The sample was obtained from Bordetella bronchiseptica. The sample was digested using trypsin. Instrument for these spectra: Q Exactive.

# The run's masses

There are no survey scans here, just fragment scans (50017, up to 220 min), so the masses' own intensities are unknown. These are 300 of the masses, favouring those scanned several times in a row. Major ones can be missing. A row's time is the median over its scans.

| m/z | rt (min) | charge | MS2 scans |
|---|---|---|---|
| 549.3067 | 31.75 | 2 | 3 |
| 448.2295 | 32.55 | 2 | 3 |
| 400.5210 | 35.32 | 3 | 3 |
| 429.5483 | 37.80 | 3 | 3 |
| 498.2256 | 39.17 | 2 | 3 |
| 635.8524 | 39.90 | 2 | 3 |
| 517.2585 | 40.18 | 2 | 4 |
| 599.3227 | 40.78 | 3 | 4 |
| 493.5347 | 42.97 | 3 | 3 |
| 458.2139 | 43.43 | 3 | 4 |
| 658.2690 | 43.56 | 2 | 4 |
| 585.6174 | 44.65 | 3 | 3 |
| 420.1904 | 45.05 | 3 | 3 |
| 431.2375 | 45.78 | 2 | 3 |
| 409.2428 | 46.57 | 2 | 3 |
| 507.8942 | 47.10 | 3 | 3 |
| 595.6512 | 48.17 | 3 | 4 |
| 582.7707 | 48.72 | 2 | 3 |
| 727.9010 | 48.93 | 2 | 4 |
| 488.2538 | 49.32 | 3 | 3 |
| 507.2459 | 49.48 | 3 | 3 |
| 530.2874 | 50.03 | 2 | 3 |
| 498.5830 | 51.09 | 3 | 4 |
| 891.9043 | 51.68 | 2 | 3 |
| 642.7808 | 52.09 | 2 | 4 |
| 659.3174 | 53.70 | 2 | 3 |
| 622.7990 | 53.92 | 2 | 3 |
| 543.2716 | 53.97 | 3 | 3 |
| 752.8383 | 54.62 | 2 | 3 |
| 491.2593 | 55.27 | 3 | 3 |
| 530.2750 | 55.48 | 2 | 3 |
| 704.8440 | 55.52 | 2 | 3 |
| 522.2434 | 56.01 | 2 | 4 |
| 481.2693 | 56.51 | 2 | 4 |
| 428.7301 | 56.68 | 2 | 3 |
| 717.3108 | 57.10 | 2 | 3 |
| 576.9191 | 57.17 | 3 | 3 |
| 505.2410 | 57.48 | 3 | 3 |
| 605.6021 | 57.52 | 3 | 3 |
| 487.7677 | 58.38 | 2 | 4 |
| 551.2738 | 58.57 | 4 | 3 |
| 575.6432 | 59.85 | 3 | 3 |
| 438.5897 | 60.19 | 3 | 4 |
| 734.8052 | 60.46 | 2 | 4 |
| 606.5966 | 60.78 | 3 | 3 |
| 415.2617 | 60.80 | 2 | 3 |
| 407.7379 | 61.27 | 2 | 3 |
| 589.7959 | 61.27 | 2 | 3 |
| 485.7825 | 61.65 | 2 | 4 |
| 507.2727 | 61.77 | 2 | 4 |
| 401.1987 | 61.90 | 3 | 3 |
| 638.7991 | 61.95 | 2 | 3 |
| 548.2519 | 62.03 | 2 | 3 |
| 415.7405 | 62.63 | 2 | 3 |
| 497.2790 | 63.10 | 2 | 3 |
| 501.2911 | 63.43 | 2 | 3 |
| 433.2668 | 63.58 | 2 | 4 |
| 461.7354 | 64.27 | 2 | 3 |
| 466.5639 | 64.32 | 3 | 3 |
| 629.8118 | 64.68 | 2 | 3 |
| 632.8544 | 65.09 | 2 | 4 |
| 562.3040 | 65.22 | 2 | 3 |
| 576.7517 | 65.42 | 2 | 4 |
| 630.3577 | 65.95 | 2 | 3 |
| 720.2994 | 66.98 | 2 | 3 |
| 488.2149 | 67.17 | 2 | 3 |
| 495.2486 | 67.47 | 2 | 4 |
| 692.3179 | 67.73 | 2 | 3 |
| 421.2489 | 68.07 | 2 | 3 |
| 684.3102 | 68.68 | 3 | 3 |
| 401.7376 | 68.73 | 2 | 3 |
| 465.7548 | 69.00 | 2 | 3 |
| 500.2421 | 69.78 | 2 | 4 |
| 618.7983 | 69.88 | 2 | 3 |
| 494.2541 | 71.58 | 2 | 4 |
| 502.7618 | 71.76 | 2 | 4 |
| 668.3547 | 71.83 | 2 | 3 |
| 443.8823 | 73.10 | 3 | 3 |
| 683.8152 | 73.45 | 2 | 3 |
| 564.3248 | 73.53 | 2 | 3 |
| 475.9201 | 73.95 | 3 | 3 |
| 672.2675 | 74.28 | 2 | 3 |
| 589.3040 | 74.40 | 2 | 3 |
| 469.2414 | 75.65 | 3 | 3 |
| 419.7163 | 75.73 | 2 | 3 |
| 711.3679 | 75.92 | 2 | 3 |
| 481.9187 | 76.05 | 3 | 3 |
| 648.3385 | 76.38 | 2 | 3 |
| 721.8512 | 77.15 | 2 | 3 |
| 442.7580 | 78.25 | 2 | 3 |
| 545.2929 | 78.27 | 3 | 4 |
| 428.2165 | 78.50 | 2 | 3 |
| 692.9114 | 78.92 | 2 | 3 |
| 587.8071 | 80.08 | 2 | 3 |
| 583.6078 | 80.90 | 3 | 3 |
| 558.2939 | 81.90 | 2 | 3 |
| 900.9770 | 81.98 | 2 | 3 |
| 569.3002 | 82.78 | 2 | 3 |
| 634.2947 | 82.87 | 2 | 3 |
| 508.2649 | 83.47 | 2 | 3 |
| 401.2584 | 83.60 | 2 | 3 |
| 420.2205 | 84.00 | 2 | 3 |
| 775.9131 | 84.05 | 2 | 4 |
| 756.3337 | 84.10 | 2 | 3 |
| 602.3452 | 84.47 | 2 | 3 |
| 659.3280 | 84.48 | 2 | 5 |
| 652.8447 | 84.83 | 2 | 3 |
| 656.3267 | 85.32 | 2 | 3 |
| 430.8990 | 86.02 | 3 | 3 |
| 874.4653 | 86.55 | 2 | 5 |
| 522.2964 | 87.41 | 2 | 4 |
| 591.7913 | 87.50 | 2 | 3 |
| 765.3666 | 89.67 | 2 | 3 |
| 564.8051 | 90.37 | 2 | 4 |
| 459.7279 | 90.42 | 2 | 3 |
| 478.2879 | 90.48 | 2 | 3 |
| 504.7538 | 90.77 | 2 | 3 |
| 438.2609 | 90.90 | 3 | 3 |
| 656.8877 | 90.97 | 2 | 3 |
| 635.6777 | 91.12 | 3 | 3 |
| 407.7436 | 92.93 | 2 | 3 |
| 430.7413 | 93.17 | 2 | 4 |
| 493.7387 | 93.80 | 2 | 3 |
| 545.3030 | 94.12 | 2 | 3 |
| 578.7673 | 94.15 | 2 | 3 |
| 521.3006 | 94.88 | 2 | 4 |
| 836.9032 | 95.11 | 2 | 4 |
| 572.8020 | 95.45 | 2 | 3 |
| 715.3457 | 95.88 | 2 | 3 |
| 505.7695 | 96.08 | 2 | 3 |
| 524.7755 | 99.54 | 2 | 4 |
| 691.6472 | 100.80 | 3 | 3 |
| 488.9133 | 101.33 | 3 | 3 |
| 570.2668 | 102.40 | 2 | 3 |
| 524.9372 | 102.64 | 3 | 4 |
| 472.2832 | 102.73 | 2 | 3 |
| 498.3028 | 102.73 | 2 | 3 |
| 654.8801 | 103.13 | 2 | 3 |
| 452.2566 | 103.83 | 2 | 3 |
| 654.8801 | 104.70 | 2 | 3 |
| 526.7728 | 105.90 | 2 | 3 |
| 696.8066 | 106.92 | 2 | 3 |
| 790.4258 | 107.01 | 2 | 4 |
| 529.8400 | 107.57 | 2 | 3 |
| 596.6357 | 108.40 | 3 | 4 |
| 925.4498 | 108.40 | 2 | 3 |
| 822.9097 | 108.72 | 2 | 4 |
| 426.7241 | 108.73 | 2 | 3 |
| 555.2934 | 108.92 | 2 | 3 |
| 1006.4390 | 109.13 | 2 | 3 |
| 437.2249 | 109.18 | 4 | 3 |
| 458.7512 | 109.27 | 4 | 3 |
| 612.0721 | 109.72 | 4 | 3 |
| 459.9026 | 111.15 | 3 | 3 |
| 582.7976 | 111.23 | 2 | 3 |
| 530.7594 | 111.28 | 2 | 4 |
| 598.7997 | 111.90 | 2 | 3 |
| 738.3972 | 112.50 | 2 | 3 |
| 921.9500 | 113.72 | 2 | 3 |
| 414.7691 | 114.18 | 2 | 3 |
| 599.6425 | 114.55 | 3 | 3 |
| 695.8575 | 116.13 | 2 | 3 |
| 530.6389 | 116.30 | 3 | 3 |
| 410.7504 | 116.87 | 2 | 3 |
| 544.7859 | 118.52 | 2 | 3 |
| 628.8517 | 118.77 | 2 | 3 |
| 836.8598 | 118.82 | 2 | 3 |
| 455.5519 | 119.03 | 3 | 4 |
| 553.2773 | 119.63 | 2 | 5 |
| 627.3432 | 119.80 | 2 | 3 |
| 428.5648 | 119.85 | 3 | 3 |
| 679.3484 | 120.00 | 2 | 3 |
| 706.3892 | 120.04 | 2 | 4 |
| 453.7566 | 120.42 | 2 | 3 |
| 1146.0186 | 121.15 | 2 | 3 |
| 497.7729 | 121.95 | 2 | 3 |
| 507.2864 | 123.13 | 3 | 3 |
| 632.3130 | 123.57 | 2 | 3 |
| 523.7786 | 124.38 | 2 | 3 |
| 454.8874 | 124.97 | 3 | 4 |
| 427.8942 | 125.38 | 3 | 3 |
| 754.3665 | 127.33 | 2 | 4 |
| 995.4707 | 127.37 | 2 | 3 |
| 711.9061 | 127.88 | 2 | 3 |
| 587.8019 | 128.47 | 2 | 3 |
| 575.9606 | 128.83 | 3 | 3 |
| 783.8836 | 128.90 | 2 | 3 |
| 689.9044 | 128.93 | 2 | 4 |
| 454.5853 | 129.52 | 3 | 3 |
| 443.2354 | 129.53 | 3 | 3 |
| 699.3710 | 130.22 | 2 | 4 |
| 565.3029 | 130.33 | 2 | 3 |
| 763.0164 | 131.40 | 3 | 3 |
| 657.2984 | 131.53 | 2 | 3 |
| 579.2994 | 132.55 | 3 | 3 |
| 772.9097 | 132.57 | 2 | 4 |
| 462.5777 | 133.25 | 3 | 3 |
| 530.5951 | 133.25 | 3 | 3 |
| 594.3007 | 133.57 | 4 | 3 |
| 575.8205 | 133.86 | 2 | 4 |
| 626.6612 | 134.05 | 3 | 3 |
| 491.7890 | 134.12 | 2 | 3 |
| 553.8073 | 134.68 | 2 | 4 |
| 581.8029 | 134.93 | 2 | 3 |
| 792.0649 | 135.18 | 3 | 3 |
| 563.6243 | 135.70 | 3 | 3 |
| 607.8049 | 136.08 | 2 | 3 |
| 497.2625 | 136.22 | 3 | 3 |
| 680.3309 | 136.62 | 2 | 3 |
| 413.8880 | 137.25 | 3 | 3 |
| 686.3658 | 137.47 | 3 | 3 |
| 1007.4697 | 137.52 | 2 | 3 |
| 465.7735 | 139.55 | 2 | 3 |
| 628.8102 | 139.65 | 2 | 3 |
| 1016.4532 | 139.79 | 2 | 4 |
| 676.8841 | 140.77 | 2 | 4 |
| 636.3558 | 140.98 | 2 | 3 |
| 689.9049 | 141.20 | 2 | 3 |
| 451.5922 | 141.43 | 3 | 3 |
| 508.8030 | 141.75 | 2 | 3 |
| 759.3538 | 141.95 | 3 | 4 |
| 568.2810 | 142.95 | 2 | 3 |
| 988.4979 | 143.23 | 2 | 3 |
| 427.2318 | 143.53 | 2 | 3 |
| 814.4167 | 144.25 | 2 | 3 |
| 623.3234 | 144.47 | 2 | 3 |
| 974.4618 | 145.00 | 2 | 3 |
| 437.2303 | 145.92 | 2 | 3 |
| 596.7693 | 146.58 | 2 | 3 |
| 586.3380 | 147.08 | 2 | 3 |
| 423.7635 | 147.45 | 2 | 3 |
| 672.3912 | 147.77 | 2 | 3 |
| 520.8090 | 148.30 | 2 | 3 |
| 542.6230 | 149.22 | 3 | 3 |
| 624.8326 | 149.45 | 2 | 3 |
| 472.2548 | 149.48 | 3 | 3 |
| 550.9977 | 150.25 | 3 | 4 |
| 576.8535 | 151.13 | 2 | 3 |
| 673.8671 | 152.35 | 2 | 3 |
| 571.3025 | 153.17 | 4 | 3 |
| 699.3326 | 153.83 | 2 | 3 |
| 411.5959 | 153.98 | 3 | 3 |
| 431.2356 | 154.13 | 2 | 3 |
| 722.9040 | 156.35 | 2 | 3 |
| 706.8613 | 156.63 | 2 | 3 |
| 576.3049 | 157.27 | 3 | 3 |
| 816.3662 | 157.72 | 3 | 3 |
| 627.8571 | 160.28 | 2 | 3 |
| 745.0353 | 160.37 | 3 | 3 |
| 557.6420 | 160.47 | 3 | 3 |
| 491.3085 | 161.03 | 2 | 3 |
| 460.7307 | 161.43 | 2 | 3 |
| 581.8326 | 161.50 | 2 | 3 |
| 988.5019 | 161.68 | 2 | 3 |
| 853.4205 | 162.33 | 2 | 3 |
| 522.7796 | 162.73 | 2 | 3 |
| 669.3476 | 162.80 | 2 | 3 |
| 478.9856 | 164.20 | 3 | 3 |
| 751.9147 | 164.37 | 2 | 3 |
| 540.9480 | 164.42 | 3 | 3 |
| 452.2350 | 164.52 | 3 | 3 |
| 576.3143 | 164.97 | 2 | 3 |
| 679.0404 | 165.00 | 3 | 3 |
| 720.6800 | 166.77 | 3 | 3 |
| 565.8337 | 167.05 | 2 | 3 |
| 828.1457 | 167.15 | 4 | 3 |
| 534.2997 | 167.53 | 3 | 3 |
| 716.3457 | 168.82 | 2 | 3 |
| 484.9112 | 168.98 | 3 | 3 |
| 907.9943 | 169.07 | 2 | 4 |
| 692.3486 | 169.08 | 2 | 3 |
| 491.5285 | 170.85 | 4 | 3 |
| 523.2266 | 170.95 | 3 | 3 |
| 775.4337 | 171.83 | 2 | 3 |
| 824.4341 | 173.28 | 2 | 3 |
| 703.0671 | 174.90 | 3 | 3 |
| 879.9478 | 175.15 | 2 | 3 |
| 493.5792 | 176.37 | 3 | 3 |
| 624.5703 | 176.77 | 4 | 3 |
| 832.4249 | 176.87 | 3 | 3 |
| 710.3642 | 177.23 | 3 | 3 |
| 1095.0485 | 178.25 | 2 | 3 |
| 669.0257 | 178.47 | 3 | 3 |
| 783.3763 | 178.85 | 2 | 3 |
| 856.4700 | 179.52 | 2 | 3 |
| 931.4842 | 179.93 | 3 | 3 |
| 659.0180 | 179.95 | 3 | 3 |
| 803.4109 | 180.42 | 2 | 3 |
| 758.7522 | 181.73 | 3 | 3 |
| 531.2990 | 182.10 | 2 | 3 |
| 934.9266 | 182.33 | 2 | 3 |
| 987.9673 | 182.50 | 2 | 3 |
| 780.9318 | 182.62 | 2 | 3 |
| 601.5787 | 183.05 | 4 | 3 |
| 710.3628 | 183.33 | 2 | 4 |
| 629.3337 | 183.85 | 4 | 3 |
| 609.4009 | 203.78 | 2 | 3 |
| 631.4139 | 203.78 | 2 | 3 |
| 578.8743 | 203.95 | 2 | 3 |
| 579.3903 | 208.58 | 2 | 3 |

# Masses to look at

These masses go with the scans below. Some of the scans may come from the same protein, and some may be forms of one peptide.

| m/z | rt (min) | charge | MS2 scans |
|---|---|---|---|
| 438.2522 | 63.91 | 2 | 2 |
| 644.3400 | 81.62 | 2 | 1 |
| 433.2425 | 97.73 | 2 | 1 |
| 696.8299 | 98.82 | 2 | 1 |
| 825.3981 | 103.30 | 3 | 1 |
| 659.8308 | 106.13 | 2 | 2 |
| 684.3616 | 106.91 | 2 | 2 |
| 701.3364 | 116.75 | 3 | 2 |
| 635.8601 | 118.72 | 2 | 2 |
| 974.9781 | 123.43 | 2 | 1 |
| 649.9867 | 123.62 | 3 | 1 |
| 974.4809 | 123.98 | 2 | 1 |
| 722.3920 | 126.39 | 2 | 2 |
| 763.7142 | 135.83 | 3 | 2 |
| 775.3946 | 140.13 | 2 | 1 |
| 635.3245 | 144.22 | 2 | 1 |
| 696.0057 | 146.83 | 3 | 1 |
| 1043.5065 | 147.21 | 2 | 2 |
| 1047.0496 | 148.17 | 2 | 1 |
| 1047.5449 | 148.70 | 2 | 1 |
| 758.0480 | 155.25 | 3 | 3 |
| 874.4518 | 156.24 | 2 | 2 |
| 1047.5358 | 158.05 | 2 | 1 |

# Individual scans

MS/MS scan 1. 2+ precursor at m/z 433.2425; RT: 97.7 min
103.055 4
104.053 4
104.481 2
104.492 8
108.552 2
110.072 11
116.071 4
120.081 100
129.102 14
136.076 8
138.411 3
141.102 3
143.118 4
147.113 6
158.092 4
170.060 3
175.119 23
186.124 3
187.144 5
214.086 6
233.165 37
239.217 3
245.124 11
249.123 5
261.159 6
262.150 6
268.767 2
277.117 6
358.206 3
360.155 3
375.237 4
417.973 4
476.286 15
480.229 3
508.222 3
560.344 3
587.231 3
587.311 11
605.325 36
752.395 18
Fragment ions: y1 = 175.119, y2 = 262.150, y3 = 375.237, y4 = 476.286, y5 = 605.325, y6 = 752.395, b2 = 261.159, y1-NH3 = 158.092, y2-NH3 = 245.124, y3-NH3 = 358.206, y5-H2O = 587.311, a2 = 233.165, FE-CO internal = 249.123, FE internal = 277.117, F immonium = 120.081
Top candidate: LFETISR (confident)
Source protein: BON domain protein (L490_4341, A0ABR4RN56)

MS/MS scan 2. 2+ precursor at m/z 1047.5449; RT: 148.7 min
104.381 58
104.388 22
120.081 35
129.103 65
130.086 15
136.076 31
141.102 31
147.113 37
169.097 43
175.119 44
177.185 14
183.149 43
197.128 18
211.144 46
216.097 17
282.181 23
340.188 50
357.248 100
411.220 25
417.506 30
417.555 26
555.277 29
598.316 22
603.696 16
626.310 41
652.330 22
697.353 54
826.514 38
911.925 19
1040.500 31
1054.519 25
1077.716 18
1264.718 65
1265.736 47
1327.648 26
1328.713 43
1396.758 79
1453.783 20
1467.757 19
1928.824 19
Fragment ions: y1 = 147.113, y3 = 357.248, y8 = 826.514, y15 = 1396.758, y16 = 1467.757, b2 = 169.097, b3 = 282.181, b4 = 411.220, b6 = 555.277, b7 = 626.310, b8 = 697.353, y1-H2O = 129.103, y1-NH3 = 130.086, a2 = 141.102, a7 = 598.316, SGA internal = 216.097, PIE internal = 340.188
Top candidate: APIESGAAPAGSGSNGVEAIPIK via the M+1 peak (fairly confident)
Source protein: BON domain protein (L490_4341, A0ABR4RN56)

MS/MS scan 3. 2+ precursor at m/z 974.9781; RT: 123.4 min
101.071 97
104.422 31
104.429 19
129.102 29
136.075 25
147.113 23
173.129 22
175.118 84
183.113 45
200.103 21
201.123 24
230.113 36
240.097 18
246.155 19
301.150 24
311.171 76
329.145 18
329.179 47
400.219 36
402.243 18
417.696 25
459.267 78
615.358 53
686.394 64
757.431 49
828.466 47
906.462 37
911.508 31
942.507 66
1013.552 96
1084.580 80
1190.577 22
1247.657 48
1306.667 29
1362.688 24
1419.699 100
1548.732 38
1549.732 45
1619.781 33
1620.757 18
Fragment ions: y1 = 175.118, y2 = 246.155, y4 = 402.243, y5 = 459.267, y7 = 615.358, y8 = 686.394, y9 = 757.431, y10 = 828.466, y11 = 942.507, y12 = 1013.552, y13 = 1084.580, y14 = 1247.657, y15 = 1362.688, y16 = 1419.699, y17 = 1548.732, y18 = 1619.781, b2 = 201.123, b3 = 329.179, b4 = 400.219, b2-H2O = 183.113, b3-H2O = 311.171, a2 = 173.129, QA internal = 200.103, TQ internal = 230.113, TQA internal = 301.150, QAE internal = 329.145, Q immonium = 101.071, Y immonium = 136.075, y17 isotope = 1549.732
Top candidate: VTQAEGDYAANAAAGVGGVAR via the M+1 peak (confident)
Source protein: BON domain protein (L490_4341, A0ABR4RN56)

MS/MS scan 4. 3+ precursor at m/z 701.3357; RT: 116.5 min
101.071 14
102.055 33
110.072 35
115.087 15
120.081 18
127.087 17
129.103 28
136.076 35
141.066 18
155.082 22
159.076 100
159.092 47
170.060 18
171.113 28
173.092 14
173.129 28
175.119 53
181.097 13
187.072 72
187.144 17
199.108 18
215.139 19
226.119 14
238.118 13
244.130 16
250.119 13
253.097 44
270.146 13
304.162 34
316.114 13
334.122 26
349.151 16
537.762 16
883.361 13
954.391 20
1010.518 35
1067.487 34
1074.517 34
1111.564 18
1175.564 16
Fragment ions: y1 = 175.119, y8 = 1074.517, y8++ = 537.762, y9 = 1175.564, b2 = 187.072, b3 = 316.114, y8-CH4SO = 1010.518, y9-CH4SO = 1111.564, a2 = 159.076, TAA-H2O internal = 226.119, TAA internal = 244.130, PTA internal = 270.146, Q immonium = 101.071, E immonium = 102.055, H immonium = 110.072, Y immonium = 136.076
Top candidate: DAEGPTAATITPQHM[+15.9949]LYNR (fairly confident)
Source protein: Dihydroorotase (pyrC_1, A0ABR4RA42)

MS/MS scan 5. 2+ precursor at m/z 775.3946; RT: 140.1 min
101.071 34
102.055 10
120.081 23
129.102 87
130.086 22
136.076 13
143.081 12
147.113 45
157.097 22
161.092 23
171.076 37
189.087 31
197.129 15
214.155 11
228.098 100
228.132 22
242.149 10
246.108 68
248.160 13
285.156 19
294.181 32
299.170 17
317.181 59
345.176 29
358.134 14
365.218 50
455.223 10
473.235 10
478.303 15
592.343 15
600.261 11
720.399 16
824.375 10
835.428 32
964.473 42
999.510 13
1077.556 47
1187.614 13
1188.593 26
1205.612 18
Fragment ions: y1 = 147.113, y2 = 294.181, y3 = 365.218, y4 = 478.303, y5 = 592.343, y6 = 720.399, y7 = 835.428, y8 = 964.473, y9 = 1077.556, y10 = 1205.612, b2 = 189.087, b3 = 246.108, b4 = 345.176, b5 = 473.235, y1-H2O = 129.102, y1-NH3 = 130.086, y10-H2O = 1187.614, y10-NH3 = 1188.593, b2-H2O = 171.076, b3-H2O = 228.098, b5-H2O = 455.223, a2 = 161.092, a4 = 317.181, GV internal = 157.097, QL-CO internal = 214.155, VQ internal = 228.132, QL internal = 242.149, GVQ internal = 285.156, NIA internal = 299.170, DQN internal = 358.134, Q immonium = 101.071, E immonium = 102.055, F immonium = 120.081
Top candidate: TSGVQLEDQNIAFK (confident)
Source protein: BON domain protein (L490_4341, A0ABR4RN56)

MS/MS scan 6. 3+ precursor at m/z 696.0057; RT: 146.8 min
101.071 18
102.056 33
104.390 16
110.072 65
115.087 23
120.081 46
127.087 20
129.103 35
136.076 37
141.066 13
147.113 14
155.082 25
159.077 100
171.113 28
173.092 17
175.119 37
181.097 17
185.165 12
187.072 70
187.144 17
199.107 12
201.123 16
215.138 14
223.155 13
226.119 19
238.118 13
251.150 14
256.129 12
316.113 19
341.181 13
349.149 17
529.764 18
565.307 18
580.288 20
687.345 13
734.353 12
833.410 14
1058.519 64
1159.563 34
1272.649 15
Against scan 4, this peptide measures about 15.99 Da lighter. The peaks in common include that scan's b2, b3 and y1. Shifted by that mass, divided by the ion's charge: scan 4's y8 to 1058.519, y8++ to 529.764, y9 to 1159.563.
Fragment ions: y1 = 175.119, y4 = 565.307, y6 = 833.410, y8 = 1058.519, y8++ = 529.764, y9 = 1159.563, y9++ = 580.288, y10 = 1272.649, y11++ = 687.345, b2 = 187.072, b3 = 316.113, a2 = 159.077, GP-CO internal = 127.087, GP internal = 155.082, PT-CO internal = 171.113, TA internal = 173.092, PT-H2O internal = 181.097, TI-CO internal = 187.144, PT internal = 199.107, TI internal = 215.138, PQ internal = 226.119, GPT-H2O internal = 238.118, GPT internal = 256.129, PTAA internal = 341.181, Q immonium = 101.071, E immonium = 102.056, H immonium = 110.072, Y immonium = 136.076
Top candidate: DAEGPTAATITPQHMLYNR (confident)
Source protein: Dihydroorotase (pyrC_1, A0ABR4RA42)

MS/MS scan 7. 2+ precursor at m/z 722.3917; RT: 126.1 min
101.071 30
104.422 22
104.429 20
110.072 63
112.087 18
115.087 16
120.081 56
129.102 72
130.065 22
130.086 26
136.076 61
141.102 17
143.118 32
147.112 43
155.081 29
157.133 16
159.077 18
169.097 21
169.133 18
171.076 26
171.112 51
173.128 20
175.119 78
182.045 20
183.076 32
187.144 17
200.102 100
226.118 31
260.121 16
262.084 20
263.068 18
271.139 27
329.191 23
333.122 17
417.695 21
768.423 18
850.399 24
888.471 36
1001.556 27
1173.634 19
Fragment ions: y1 = 147.112, y8 = 888.471, y9 = 1001.556, y11 = 1173.634, b2 = 200.102, b3 = 271.139, y1-H2O = 129.102, y1-NH3 = 130.086, b2-NH3 = 183.076, Q immonium = 101.071
Top candidate: AQATAIAQSIENVK (fairly confident)
Source protein: BON domain protein (L490_4341, A0ABR4RN56)

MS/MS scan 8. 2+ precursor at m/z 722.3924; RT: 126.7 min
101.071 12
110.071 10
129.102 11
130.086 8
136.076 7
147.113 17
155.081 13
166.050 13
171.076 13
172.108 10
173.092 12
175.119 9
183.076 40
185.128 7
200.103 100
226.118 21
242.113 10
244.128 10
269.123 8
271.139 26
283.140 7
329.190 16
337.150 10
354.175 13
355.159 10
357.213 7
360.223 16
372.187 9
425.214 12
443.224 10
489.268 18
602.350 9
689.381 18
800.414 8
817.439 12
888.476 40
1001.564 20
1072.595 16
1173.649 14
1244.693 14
Same precursor as scan 7. Shared peaks include that scan's b2, b3, y1, y8, y9 and y11.
Fragment ions: y1 = 147.113, y3 = 360.223, y4 = 489.268, y5 = 602.350, y6 = 689.381, y7 = 817.439, y8 = 888.476, y9 = 1001.564, y10 = 1072.595, y11 = 1173.649, y12 = 1244.693, b2 = 200.103, b3 = 271.139, b4 = 372.187, b5 = 443.224, y1-H2O = 129.102, y1-NH3 = 130.086, y7-NH3 = 800.414, b2-NH3 = 183.076, b4-H2O = 354.175, b4-NH3 = 355.159, b5-H2O = 425.214, a2 = 172.108, AT-H2O internal = 155.081, AT internal = 173.092, AI internal = 185.128, ATA-H2O internal = 226.118, ATA internal = 244.128, ATAI internal = 357.213, Q immonium = 101.071
Top candidate: AQATAIAQSIENVK (confident)
Source protein: BON domain protein (L490_4341, A0ABR4RN56)

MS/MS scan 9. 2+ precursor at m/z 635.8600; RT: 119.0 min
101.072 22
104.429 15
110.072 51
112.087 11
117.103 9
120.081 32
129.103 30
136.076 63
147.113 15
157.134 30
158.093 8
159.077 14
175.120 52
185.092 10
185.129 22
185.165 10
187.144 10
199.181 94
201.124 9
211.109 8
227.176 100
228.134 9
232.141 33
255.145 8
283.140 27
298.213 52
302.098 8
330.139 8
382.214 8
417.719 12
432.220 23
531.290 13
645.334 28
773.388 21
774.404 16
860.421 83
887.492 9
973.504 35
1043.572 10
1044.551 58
Fragment ions: y1 = 175.120, y4 = 432.220, y5 = 531.290, y6 = 645.334, y7 = 773.388, y8 = 860.421, y9 = 973.504, y10 = 1044.551, b2 = 227.176, b3 = 298.213, y1-NH3 = 158.093, a2 = 199.181, LA-CO internal = 157.134, LA internal = 185.129, LS internal = 201.124, VGA internal = 228.134, SQN internal = 330.139, Q immonium = 101.072, R-NH3 immonium = 112.087
Top candidate: LLALSQNVGAER (confident)
Source protein: Diguanylate cyclase DosC (L490_1752, A0ABR4RD76)

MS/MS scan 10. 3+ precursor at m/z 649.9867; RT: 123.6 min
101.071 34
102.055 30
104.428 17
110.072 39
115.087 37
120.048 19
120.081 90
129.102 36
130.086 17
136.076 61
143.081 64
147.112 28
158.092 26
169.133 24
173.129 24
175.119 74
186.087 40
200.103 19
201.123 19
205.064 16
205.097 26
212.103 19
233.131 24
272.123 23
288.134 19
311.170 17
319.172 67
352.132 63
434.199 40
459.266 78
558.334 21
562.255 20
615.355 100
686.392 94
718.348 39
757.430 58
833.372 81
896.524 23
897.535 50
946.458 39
Fragment ions: y1 = 175.119, y5 = 459.266, y6 = 558.334, y7 = 615.355, y8 = 686.392, y9 = 757.430, b2 = 201.123, y1-NH3 = 158.092, b3-H2O = 311.170, a2 = 173.129, AAG internal = 200.103, Q immonium = 101.071, E immonium = 102.055, Y immonium = 136.076
Top candidate: VTQAEGDYAANAAAGVGGVAR (fairly confident)
Source protein: BON domain protein (L490_4341, A0ABR4RN56)

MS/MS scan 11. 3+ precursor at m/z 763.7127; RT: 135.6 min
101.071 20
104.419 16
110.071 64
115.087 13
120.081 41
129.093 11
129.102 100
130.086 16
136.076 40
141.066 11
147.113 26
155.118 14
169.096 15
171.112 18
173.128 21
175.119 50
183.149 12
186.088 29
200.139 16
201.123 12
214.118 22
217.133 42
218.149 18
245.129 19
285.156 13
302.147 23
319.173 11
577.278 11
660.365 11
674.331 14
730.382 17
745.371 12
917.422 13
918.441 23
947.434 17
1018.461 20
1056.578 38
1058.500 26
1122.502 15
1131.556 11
Fragment ions: y1 = 147.113, y2 = 218.149, y5 = 577.278, y6 = 674.331, y7 = 745.371, y9 = 917.422, y10 = 1018.461, y11 = 1131.556, b2 = 214.118, b3 = 285.156, y1-H2O = 129.102, y1-NH3 = 130.086, y2-H2O = 200.139, y2-NH3 = 201.123, H immonium = 110.071, Y immonium = 136.076
Top candidate: VNAM[+15.9949]VYGGHVLLTGDAPTEEAK via the M+1 peak (fairly confident)
Source protein: BON domain protein (L490_4341, A0ABR4RN56)

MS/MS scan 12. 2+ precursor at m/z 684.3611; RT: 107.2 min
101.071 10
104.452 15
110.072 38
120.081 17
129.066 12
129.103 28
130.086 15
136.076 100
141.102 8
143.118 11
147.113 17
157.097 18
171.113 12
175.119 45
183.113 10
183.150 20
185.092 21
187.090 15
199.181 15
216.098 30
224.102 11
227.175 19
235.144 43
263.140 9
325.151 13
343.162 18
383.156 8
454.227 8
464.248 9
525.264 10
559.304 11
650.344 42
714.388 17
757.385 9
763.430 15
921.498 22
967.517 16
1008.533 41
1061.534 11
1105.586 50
Fragment ions: y1 = 175.119, y4 = 464.248, y6 = 650.344, y7 = 763.430, y9 = 921.498, y10 = 1008.533, y11 = 1105.586, b2 = 263.140, a2 = 235.144, PS-CO internal = 157.097, PS internal = 185.092, PSGT internal = 343.162, Y immonium = 136.076
Top candidate: YVPSGTISVTTSR (confident)
Source protein: BON domain protein (L490_4341, A0ABR4RN56)

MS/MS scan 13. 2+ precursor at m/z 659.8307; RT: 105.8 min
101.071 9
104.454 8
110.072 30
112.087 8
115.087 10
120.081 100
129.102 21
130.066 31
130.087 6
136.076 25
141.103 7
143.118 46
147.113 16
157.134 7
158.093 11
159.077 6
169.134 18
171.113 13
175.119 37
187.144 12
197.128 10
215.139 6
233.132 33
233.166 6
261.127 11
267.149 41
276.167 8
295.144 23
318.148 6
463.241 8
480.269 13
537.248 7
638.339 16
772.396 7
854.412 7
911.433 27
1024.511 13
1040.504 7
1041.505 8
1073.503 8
Fragment ions: y1 = 175.119, y4 = 480.269, y6 = 638.339, y8 = 854.412, y9 = 911.433, y10 = 1024.511, b2 = 295.144, b10 = 1073.503, b10++ = 537.248, y1-NH3 = 158.093, y4-NH3 = 463.241, a2 = 267.149, LG-CO internal = 143.118, GT internal = 159.077, LG internal = 171.113, H immonium = 110.072, R-NH3 immonium = 112.087, F immonium = 120.081
Top candidate: FFLGTDSAPHAR (confident)
Source protein: Dihydroorotase (pyrC_1, A0ABR4RA42)

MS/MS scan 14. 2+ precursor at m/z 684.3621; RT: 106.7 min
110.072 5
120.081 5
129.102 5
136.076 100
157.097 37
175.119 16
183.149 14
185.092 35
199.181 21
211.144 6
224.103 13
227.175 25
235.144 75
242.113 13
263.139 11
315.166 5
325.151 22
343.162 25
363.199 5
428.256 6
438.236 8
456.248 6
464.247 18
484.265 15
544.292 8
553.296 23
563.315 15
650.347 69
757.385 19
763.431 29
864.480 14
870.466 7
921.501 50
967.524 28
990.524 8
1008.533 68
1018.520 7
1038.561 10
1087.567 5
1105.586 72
Same precursor as scan 12. Shared peaks include that scan's b2, y1, y4, y6, y7, y9, y10 and y11.
Fragment ions: y1 = 175.119, y3 = 363.199, y4 = 464.247, y5 = 563.315, y6 = 650.347, y7 = 763.431, y8 = 864.480, y9 = 921.501, y10 = 1008.533, y11 = 1105.586, y11++ = 553.296, b2 = 263.139, y10-H2O = 990.524, y11-H2O = 1087.567, y11-H2O++ = 544.292, a2 = 235.144, PS-CO internal = 157.097, PS internal = 185.092, PSG-H2O internal = 224.103, PSG internal = 242.113, PSGT internal = 343.162, PSGTI internal = 456.248, Y immonium = 136.076
Top candidate: YVPSGTISVTTSR (confident)
Source protein: BON domain protein (L490_4341, A0ABR4RN56)

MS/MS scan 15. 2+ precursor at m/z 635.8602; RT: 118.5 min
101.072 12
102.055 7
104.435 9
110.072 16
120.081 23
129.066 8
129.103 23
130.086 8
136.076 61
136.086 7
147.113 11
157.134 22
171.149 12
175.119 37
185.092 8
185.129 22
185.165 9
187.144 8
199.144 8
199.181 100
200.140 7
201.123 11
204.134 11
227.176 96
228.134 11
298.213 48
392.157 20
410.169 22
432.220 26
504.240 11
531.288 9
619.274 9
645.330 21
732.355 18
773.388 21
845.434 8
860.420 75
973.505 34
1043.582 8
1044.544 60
Same precursor as scan 9. Recurring here: scan 9's y1, y4, y5, y6, y7, y8, y9 and y10.
Fragment ions: y1 = 175.119, y4 = 432.220, y5 = 531.288, y6 = 645.330, y7 = 773.388, y8 = 860.420, y9 = 973.505, y10 = 1044.544, b2 = 227.176, b3 = 298.213, a2 = 199.181, GA internal = 129.066, LA-CO internal = 157.134, LA internal = 185.129, LS internal = 201.123, VGA internal = 228.134, Q immonium = 101.072, E immonium = 102.055
Top candidate: LLALSQNVGAER (confident)
Source protein: Diguanylate cyclase DosC (L490_1752, A0ABR4RD76)

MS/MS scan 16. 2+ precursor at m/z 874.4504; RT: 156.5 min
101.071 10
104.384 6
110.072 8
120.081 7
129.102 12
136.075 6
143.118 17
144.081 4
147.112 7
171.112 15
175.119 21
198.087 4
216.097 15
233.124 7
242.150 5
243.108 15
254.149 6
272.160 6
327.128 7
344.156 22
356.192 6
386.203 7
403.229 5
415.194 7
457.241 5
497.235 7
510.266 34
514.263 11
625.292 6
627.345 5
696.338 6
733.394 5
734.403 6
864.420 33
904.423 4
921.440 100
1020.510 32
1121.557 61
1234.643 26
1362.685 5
Fragment ions: y1 = 175.119, y4 = 510.266, y5 = 625.292, y8 = 864.420, y9 = 921.440, y10 = 1020.510, y11 = 1121.557, y12 = 1234.643, b2 = 171.112, b3 = 272.160, b4 = 386.203, b5 = 514.263, b6 = 627.345, y9-NH3 = 904.423, b3-H2O = 254.149, b5-NH3 = 497.235, a2 = 143.118, TN-H2O internal = 198.087, TN internal = 216.097, QL internal = 242.150, NQ internal = 243.108, TNQ internal = 344.156, NQL internal = 356.192, TNQL internal = 457.241, Q immonium = 101.071, F immonium = 120.081
Top candidate: AVTNQLTVGPAADFSTR (confident)
Source protein: BON domain protein (L490_4341, A0ABR4RN56)

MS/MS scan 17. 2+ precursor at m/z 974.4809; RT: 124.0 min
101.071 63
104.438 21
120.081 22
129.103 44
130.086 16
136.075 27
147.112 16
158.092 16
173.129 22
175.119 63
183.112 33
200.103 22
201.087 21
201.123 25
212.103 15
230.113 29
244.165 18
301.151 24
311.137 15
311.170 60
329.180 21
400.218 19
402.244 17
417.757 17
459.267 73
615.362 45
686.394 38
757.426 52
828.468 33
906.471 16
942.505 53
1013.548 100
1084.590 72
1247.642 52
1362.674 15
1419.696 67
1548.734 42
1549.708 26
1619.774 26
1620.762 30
Same neutral mass as scan 10, in a different charge state and at about the same time. Recurring here: scan 10's b2, y1, y5, y7, y8 and y9.
Fragment ions: y1 = 175.119, y4 = 402.244, y5 = 459.267, y7 = 615.362, y8 = 686.394, y9 = 757.426, y10 = 828.468, y11 = 942.505, y12 = 1013.548, y13 = 1084.590, y14 = 1247.642, y15 = 1362.674, y16 = 1419.696, y17 = 1548.734, y18 = 1619.774, b2 = 201.123, b3 = 329.180, b4 = 400.218, y1-NH3 = 158.092, b2-H2O = 183.112, b3-H2O = 311.170, a2 = 173.129, QA internal = 200.103, AE internal = 201.087, TQ-H2O internal = 212.103, TQ internal = 230.113, TQA internal = 301.151, Q immonium = 101.071, Y immonium = 136.075
Top candidate: VTQAEGDYAANAAAGVGGVAR (confident)
Source protein: BON domain protein (L490_4341, A0ABR4RN56)

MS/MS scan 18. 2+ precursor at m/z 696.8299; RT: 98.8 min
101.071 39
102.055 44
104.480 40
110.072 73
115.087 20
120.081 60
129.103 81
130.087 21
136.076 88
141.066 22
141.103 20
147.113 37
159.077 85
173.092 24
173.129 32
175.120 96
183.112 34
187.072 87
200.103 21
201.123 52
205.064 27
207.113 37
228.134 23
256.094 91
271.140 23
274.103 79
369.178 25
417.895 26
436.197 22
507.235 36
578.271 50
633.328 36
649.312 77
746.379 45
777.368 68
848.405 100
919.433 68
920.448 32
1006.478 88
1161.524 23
Fragment ions: y1 = 175.120, y3 = 436.197, y4 = 507.235, y5 = 578.271, y6 = 649.312, y7 = 777.368, y8 = 848.405, y10 = 1006.478, b2 = 187.072, b3 = 274.103, b3-H2O = 256.094, b4-H2O = 369.178, a2 = 159.077, AT internal = 173.092, SL-CO internal = 173.129, SL-H2O internal = 183.112, AQ internal = 200.103, SL internal = 201.123, AAQ internal = 271.140, Q immonium = 101.071
Top candidate: DASLSAAQAAATC[+57.0215]R (confident)
Source protein: Diguanylate cyclase DosC (L490_1752, A0ABR4RD76)

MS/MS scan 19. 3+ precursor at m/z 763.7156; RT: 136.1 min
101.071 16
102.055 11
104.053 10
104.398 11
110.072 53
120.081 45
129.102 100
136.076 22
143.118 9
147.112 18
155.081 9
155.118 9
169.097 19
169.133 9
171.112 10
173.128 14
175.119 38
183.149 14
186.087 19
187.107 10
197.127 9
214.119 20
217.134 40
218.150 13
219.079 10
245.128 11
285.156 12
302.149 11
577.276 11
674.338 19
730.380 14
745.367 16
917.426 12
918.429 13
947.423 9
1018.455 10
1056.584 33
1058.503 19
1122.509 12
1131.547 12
Fragment ions: y1 = 147.112, y2 = 218.150, y5 = 577.276, y6 = 674.338, y7 = 745.367, y9 = 917.426, y10 = 1018.455, y11 = 1131.547, b2 = 214.119, b3 = 285.156, y1-H2O = 129.102, E immonium = 102.055, M immonium = 104.053, H immonium = 110.072, Y immonium = 136.076, y9 isotope = 918.429
Top candidate: VNAM[+15.9949]VYGGHVLLTGDAPTEEAK via the M+1 peak (fairly confident)
Source protein: BON domain protein (L490_4341, A0ABR4RN56)

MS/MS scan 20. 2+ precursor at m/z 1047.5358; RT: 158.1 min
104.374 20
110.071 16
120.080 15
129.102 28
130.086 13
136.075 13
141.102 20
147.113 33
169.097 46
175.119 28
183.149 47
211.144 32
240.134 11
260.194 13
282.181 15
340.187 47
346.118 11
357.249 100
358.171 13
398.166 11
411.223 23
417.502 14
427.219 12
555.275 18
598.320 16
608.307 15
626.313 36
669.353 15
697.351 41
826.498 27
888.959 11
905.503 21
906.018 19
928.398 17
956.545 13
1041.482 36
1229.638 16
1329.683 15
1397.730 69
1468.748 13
Fragment ions: y1 = 147.113, y2 = 260.194, y3 = 357.249, y8 = 826.498, y13 = 1229.638, y15 = 1397.730, b2 = 169.097, b3 = 282.181, b4 = 411.223, b6 = 555.275, b7 = 626.313, b8 = 697.351, y1-H2O = 129.102, y1-NH3 = 130.086, b7-H2O = 608.307, a2 = 141.102, a7 = 598.320, a8 = 669.353, PI-CO internal = 183.149, PI internal = 211.144, AAP internal = 240.134, PIE internal = 340.187, PIES internal = 427.219
Top candidate: APIESGAAPAGSGSN[+0.9840]GVEAIPIK (fairly confident)
Source protein: BON domain protein (L490_4341, A0ABR4RN56)

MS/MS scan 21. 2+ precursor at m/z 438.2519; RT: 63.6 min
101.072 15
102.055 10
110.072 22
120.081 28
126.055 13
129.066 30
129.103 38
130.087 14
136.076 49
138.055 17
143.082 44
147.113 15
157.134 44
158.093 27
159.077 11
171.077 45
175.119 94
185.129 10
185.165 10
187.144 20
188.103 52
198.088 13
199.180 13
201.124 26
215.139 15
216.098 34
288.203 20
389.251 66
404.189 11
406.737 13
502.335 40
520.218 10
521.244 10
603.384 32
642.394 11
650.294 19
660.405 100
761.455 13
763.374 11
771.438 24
Fragment ions: y1 = 175.119, y2 = 288.203, y3 = 389.251, y4 = 502.335, y5 = 603.384, y6 = 660.405, y7 = 761.455, b2 = 216.098, y1-NH3 = 158.093, y6-H2O = 642.394, b2-H2O = 198.088, a2 = 188.103, TG internal = 159.077, TL-CO internal = 187.144, TL internal = 215.139
Top candidate: NTGTLTLR (confident)
Source protein: Dihydroorotase (pyrC_1, A0ABR4RA42)

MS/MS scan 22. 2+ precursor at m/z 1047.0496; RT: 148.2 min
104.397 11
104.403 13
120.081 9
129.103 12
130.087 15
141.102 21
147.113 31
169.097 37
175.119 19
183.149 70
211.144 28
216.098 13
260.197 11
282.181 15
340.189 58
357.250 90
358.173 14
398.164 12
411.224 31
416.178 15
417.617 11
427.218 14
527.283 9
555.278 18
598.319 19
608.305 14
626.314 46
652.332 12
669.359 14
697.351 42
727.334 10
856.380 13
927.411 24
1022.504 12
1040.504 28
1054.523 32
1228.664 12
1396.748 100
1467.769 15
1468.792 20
Against scan 20, the neutral mass is about 0.97 Da lighter. Shared peaks include scan 20's b3, b4, b6, b7, b8, y1, y2 and y3. Shifted by that mass: that scan's y13 to 1228.664, y15 to 1396.748.
Fragment ions: y1 = 147.113, y2 = 260.197, y3 = 357.250, y13 = 1228.664, y15 = 1396.748, y16 = 1467.769, b2 = 169.097, b3 = 282.181, b4 = 411.224, b6 = 555.278, b7 = 626.314, b8 = 697.351, y1-H2O = 129.103, y1-NH3 = 130.087, b7-H2O = 608.305, a2 = 141.102, a6 = 527.283, a7 = 598.319, a8 = 669.359, PI-CO internal = 183.149, PI internal = 211.144, SGA internal = 216.098, PIE internal = 340.189, SNGV internal = 358.173, PIES internal = 427.218
Top candidate: APIESGAAPAGSGSNGVEAIPIK (fairly confident)
Source protein: BON domain protein (L490_4341, A0ABR4RN56)

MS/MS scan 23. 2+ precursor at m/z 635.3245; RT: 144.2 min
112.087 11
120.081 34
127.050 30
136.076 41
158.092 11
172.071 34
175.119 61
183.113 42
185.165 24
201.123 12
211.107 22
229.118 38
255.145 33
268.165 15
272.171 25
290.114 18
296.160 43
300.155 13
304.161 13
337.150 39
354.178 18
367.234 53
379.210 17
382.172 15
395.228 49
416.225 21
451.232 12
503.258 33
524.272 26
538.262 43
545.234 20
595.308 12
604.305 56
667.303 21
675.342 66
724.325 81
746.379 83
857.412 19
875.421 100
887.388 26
Fragment ions: y1 = 175.119, y2 = 272.171, y4 = 416.225, y5 = 503.258, y6 = 604.305, y7 = 675.342, y8 = 746.379, y9 = 875.421, b3 = 296.160, b4 = 395.228, b5 = 524.272, b6 = 595.308, y1-NH3 = 158.092, y2-NH3 = 255.145, y9-H2O = 857.412, a3 = 268.165, a4 = 367.234, VE-CO internal = 201.123, VE-H2O internal = 211.107, VE internal = 229.118, VEA internal = 300.155, R-NH3 immonium = 112.087
Top candidate: [-17.0265]-QALVEAATSGSPR (confident)
Source protein: Dihydroorotase (pyrC_1, A0ABR4RA42)

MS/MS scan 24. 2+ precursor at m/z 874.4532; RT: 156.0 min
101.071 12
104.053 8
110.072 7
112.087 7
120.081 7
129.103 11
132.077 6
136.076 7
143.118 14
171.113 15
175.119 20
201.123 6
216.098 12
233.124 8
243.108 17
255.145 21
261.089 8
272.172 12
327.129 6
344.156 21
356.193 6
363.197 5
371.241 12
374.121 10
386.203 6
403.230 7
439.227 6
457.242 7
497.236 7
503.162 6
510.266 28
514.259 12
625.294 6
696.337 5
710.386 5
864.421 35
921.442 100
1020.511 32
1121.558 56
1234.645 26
Same precursor as scan 16. Shared peaks include that scan's y1, y4, y5, y8, y9, y10, y11 and y12.
Fragment ions: y1 = 175.119, y3 = 363.197, y4 = 510.266, y5 = 625.294, y6 = 696.337, y8 = 864.421, y9 = 921.442, y10 = 1020.511, y11 = 1121.558, y12 = 1234.645, b2 = 171.113, b4 = 386.203, b5 = 514.259, b5-NH3 = 497.236, b7-H2O = 710.386, a2 = 143.118, VT internal = 201.123, TN internal = 216.098, NQ internal = 243.108, TNQ internal = 344.156, NQL internal = 356.193, TNQL internal = 457.242, Q immonium = 101.071, R-NH3 immonium = 112.087, F immonium = 120.081
Top candidate: AVTNQLTVGPAADFSTR (confident)
Source protein: BON domain protein (L490_4341, A0ABR4RN56)

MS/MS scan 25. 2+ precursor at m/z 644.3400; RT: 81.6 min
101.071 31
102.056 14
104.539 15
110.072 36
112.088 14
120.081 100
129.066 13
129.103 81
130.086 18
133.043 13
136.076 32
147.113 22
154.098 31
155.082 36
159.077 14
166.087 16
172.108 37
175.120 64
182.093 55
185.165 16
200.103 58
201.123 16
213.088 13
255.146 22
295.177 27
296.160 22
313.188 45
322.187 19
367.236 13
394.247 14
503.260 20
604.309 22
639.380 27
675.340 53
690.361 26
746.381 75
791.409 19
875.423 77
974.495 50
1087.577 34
Fragment ions: y1 = 175.120, y5 = 503.260, y6 = 604.309, y7 = 675.340, y8 = 746.381, y9 = 875.423, y10 = 974.495, y11 = 1087.577, b2 = 200.103, b3 = 313.188, y2-NH3 = 255.146, b2-H2O = 182.093, b3-H2O = 295.177, b3-NH3 = 296.160, b4-H2O = 394.247, a1 = 101.071, a2 = 172.108, E immonium = 102.056, R-NH3 immonium = 112.088
Top candidate: QALVEAATSGSPR via the M+1 peak (confident)
Source protein: Dihydroorotase (pyrC_1, A0ABR4RA42)

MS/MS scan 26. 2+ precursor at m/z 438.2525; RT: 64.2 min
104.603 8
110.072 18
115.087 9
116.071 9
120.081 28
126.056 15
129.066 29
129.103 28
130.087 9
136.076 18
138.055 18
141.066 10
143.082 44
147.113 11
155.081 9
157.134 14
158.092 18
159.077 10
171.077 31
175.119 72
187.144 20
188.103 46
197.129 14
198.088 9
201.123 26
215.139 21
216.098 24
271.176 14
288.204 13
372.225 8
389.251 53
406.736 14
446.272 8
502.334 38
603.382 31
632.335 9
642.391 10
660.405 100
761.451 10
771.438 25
The same precursor as scan 21. Shared peaks include that scan's b2, y1, y2, y3, y4, y5, y6 and y7.
Fragment ions: y1 = 175.119, y2 = 288.204, y3 = 389.251, y4 = 502.334, y5 = 603.382, y6 = 660.405, y7 = 761.451, b2 = 216.098, y1-NH3 = 158.092, y2-NH3 = 271.176, y3-NH3 = 372.225, y6-H2O = 642.391, b2-H2O = 198.088, a2 = 188.103, TG-H2O internal = 141.066, TG internal = 159.077, TL-CO internal = 187.144, TL-H2O internal = 197.129, TL internal = 215.139
Top candidate: NTGTLTLR (confident)
Source protein: Dihydroorotase (pyrC_1, A0ABR4RA42)

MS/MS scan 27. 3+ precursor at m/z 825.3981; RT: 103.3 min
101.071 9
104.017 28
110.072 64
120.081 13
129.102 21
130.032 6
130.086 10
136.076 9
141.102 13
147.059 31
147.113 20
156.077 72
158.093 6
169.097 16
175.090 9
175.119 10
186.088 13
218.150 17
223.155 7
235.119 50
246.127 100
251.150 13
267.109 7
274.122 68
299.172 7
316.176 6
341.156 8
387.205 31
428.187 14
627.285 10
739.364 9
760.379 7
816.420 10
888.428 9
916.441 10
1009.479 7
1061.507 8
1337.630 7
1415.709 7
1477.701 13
Fragment ions: y1 = 156.077, y3 = 341.156, y4 = 428.187, y6 = 627.285, y10 = 1009.479, y14 = 1477.701, y14++ = 739.364, y18++ = 916.441, b2 = 274.122, b3 = 387.205, y2-NH3 = 267.109, a1 = 147.059, a2 = 246.127, PA-CO internal = 141.102, AN-CO internal = 158.093, PA internal = 169.097, AN internal = 186.088, LAN internal = 299.172, Q immonium = 101.071, H immonium = 110.072
Top candidate: C[+71.0371]VLANAGPAEPSQRPDAVAQSGQH (tentative)
Source protein: Diguanylate cyclase DosC (L490_1752, A0ABR4RD76), if the peptide is right

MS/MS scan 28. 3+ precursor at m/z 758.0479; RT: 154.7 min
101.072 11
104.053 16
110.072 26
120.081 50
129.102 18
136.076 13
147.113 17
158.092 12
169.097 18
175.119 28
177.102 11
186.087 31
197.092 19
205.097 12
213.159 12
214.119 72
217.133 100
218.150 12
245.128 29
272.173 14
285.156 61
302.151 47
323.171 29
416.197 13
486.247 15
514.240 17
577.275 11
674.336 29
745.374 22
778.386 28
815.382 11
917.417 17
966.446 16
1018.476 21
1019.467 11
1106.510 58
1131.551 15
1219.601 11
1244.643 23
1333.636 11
Fragment ions: y1 = 147.113, y2 = 218.150, y6 = 674.336, y7 = 745.374, y9 = 917.417, y10 = 1018.476, y11 = 1131.551, y12 = 1244.643, b2 = 214.119, b3 = 285.156, b4 = 416.197, y1-H2O = 129.102, b2-NH3 = 197.092, NA-CO internal = 158.092, AP internal = 169.097, NA internal = 186.087, VL internal = 213.159, M immonium = 104.053, H immonium = 110.072, Y immonium = 136.076
Top candidate: VNAMVYGGHVLLTGDAPTEEAK (confident)
Source protein: BON domain protein (L490_4341, A0ABR4RN56)

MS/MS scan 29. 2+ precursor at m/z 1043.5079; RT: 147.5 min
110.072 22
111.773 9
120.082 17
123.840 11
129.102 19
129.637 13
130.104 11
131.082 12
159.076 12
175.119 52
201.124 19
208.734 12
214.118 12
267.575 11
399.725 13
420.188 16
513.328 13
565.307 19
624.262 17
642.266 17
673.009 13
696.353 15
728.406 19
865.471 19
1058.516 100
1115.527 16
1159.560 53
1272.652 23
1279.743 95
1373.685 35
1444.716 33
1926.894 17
Same neutral mass as scan 6, in a different charge state. The peaks in common include that scan's y1, y4, y8, y9 and y10.
Fragment ions: y1 = 175.119, y4 = 565.307, y5 = 696.353, y8 = 1058.516, y9 = 1159.560, y10 = 1272.652, y11 = 1373.685, y12 = 1444.716, b7 = 642.266, b7-H2O = 624.262, a2 = 159.076, H immonium = 110.072
Top candidate: DAEGPTAATITPQHMLYNR (fairly confident)
Source protein: Dihydroorotase (pyrC_1, A0ABR4RA42)

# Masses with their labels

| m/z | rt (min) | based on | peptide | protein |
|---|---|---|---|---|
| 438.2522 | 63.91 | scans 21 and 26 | NTGTLTLR | Dihydroorotase (A0ABR4RA42) |
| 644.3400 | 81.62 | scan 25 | QALVEAATSGSPR via the M+1 peak | Dihydroorotase (A0ABR4RA42) |
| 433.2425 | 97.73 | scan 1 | LFETISR | BON domain protein (A0ABR4RN56) |
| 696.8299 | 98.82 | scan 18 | DASLSAAQAAATC[+57.0215]R | Diguanylate cyclase DosC (A0ABR4RD76) |
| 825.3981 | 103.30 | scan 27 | C[+71.0371]VLANAGPAEPSQRPDAVAQSGQH (only a guess) | Diguanylate cyclase DosC (A0ABR4RD76), if the peptide is right |
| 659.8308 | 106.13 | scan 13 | FFLGTDSAPHAR | Dihydroorotase (A0ABR4RA42) |
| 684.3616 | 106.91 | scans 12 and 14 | YVPSGTISVTTSR | BON domain protein (A0ABR4RN56) |
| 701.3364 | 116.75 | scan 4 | DAEGPTAATITPQHM[+15.9949]LYNR | Dihydroorotase (A0ABR4RA42) |
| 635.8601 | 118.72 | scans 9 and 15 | LLALSQNVGAER | Diguanylate cyclase DosC (A0ABR4RD76) |
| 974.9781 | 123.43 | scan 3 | VTQAEGDYAANAAAGVGGVAR via the M+1 peak | BON domain protein (A0ABR4RN56) |
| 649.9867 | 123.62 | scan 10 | VTQAEGDYAANAAAGVGGVAR | BON domain protein (A0ABR4RN56) |
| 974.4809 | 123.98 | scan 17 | VTQAEGDYAANAAAGVGGVAR | BON domain protein (A0ABR4RN56) |
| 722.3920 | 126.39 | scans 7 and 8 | AQATAIAQSIENVK | BON domain protein (A0ABR4RN56) |
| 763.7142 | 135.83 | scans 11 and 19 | VNAM[+15.9949]VYGGHVLLTGDAPTEEAK via the M+1 peak | BON domain protein (A0ABR4RN56) |
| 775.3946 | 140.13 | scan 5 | TSGVQLEDQNIAFK | BON domain protein (A0ABR4RN56) |
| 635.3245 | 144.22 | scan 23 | [-17.0265]-QALVEAATSGSPR | Dihydroorotase (A0ABR4RA42) |
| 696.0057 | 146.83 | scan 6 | DAEGPTAATITPQHMLYNR | Dihydroorotase (A0ABR4RA42) |
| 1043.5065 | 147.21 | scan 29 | DAEGPTAATITPQHMLYNR | Dihydroorotase (A0ABR4RA42) |
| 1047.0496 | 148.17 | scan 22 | APIESGAAPAGSGSNGVEAIPIK | BON domain protein (A0ABR4RN56) |
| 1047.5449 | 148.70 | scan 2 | APIESGAAPAGSGSNGVEAIPIK via the M+1 peak | BON domain protein (A0ABR4RN56) |
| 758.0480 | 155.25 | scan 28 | VNAMVYGGHVLLTGDAPTEEAK | BON domain protein (A0ABR4RN56) |
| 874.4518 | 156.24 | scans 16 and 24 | AVTNQLTVGPAADFSTR | BON domain protein (A0ABR4RN56) |
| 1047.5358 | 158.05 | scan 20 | APIESGAAPAGSGSN[+0.9840]GVEAIPIK | BON domain protein (A0ABR4RN56) |

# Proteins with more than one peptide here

- Scans 1, 2, 3, 5, 7, 8, 10, 11, 12, 14, 16, 17, 19, 20, 22, 24 and 28: 8 peptides of BON domain protein (L490_4341, A0ABR4RN56). These scans cover residues 49-62, 77-129, 148-160, 169-189, 193-199 and 225-247 of its 247 residues.
- Scans 4, 6, 13, 21, 23, 25, 26 and 29: 4 peptides of Dihydroorotase (pyrC_1, A0ABR4RA42). These scans cover residues 196-214, 239-263 and 315-322 of its 354 residues.
- Scans 9, 15 and 18: 2 peptides of Diguanylate cyclase DosC (L490_1752, A0ABR4RD76). These scans cover residues 127-140 and 173-184 of its 475 residues. Scan 27 may belong here too.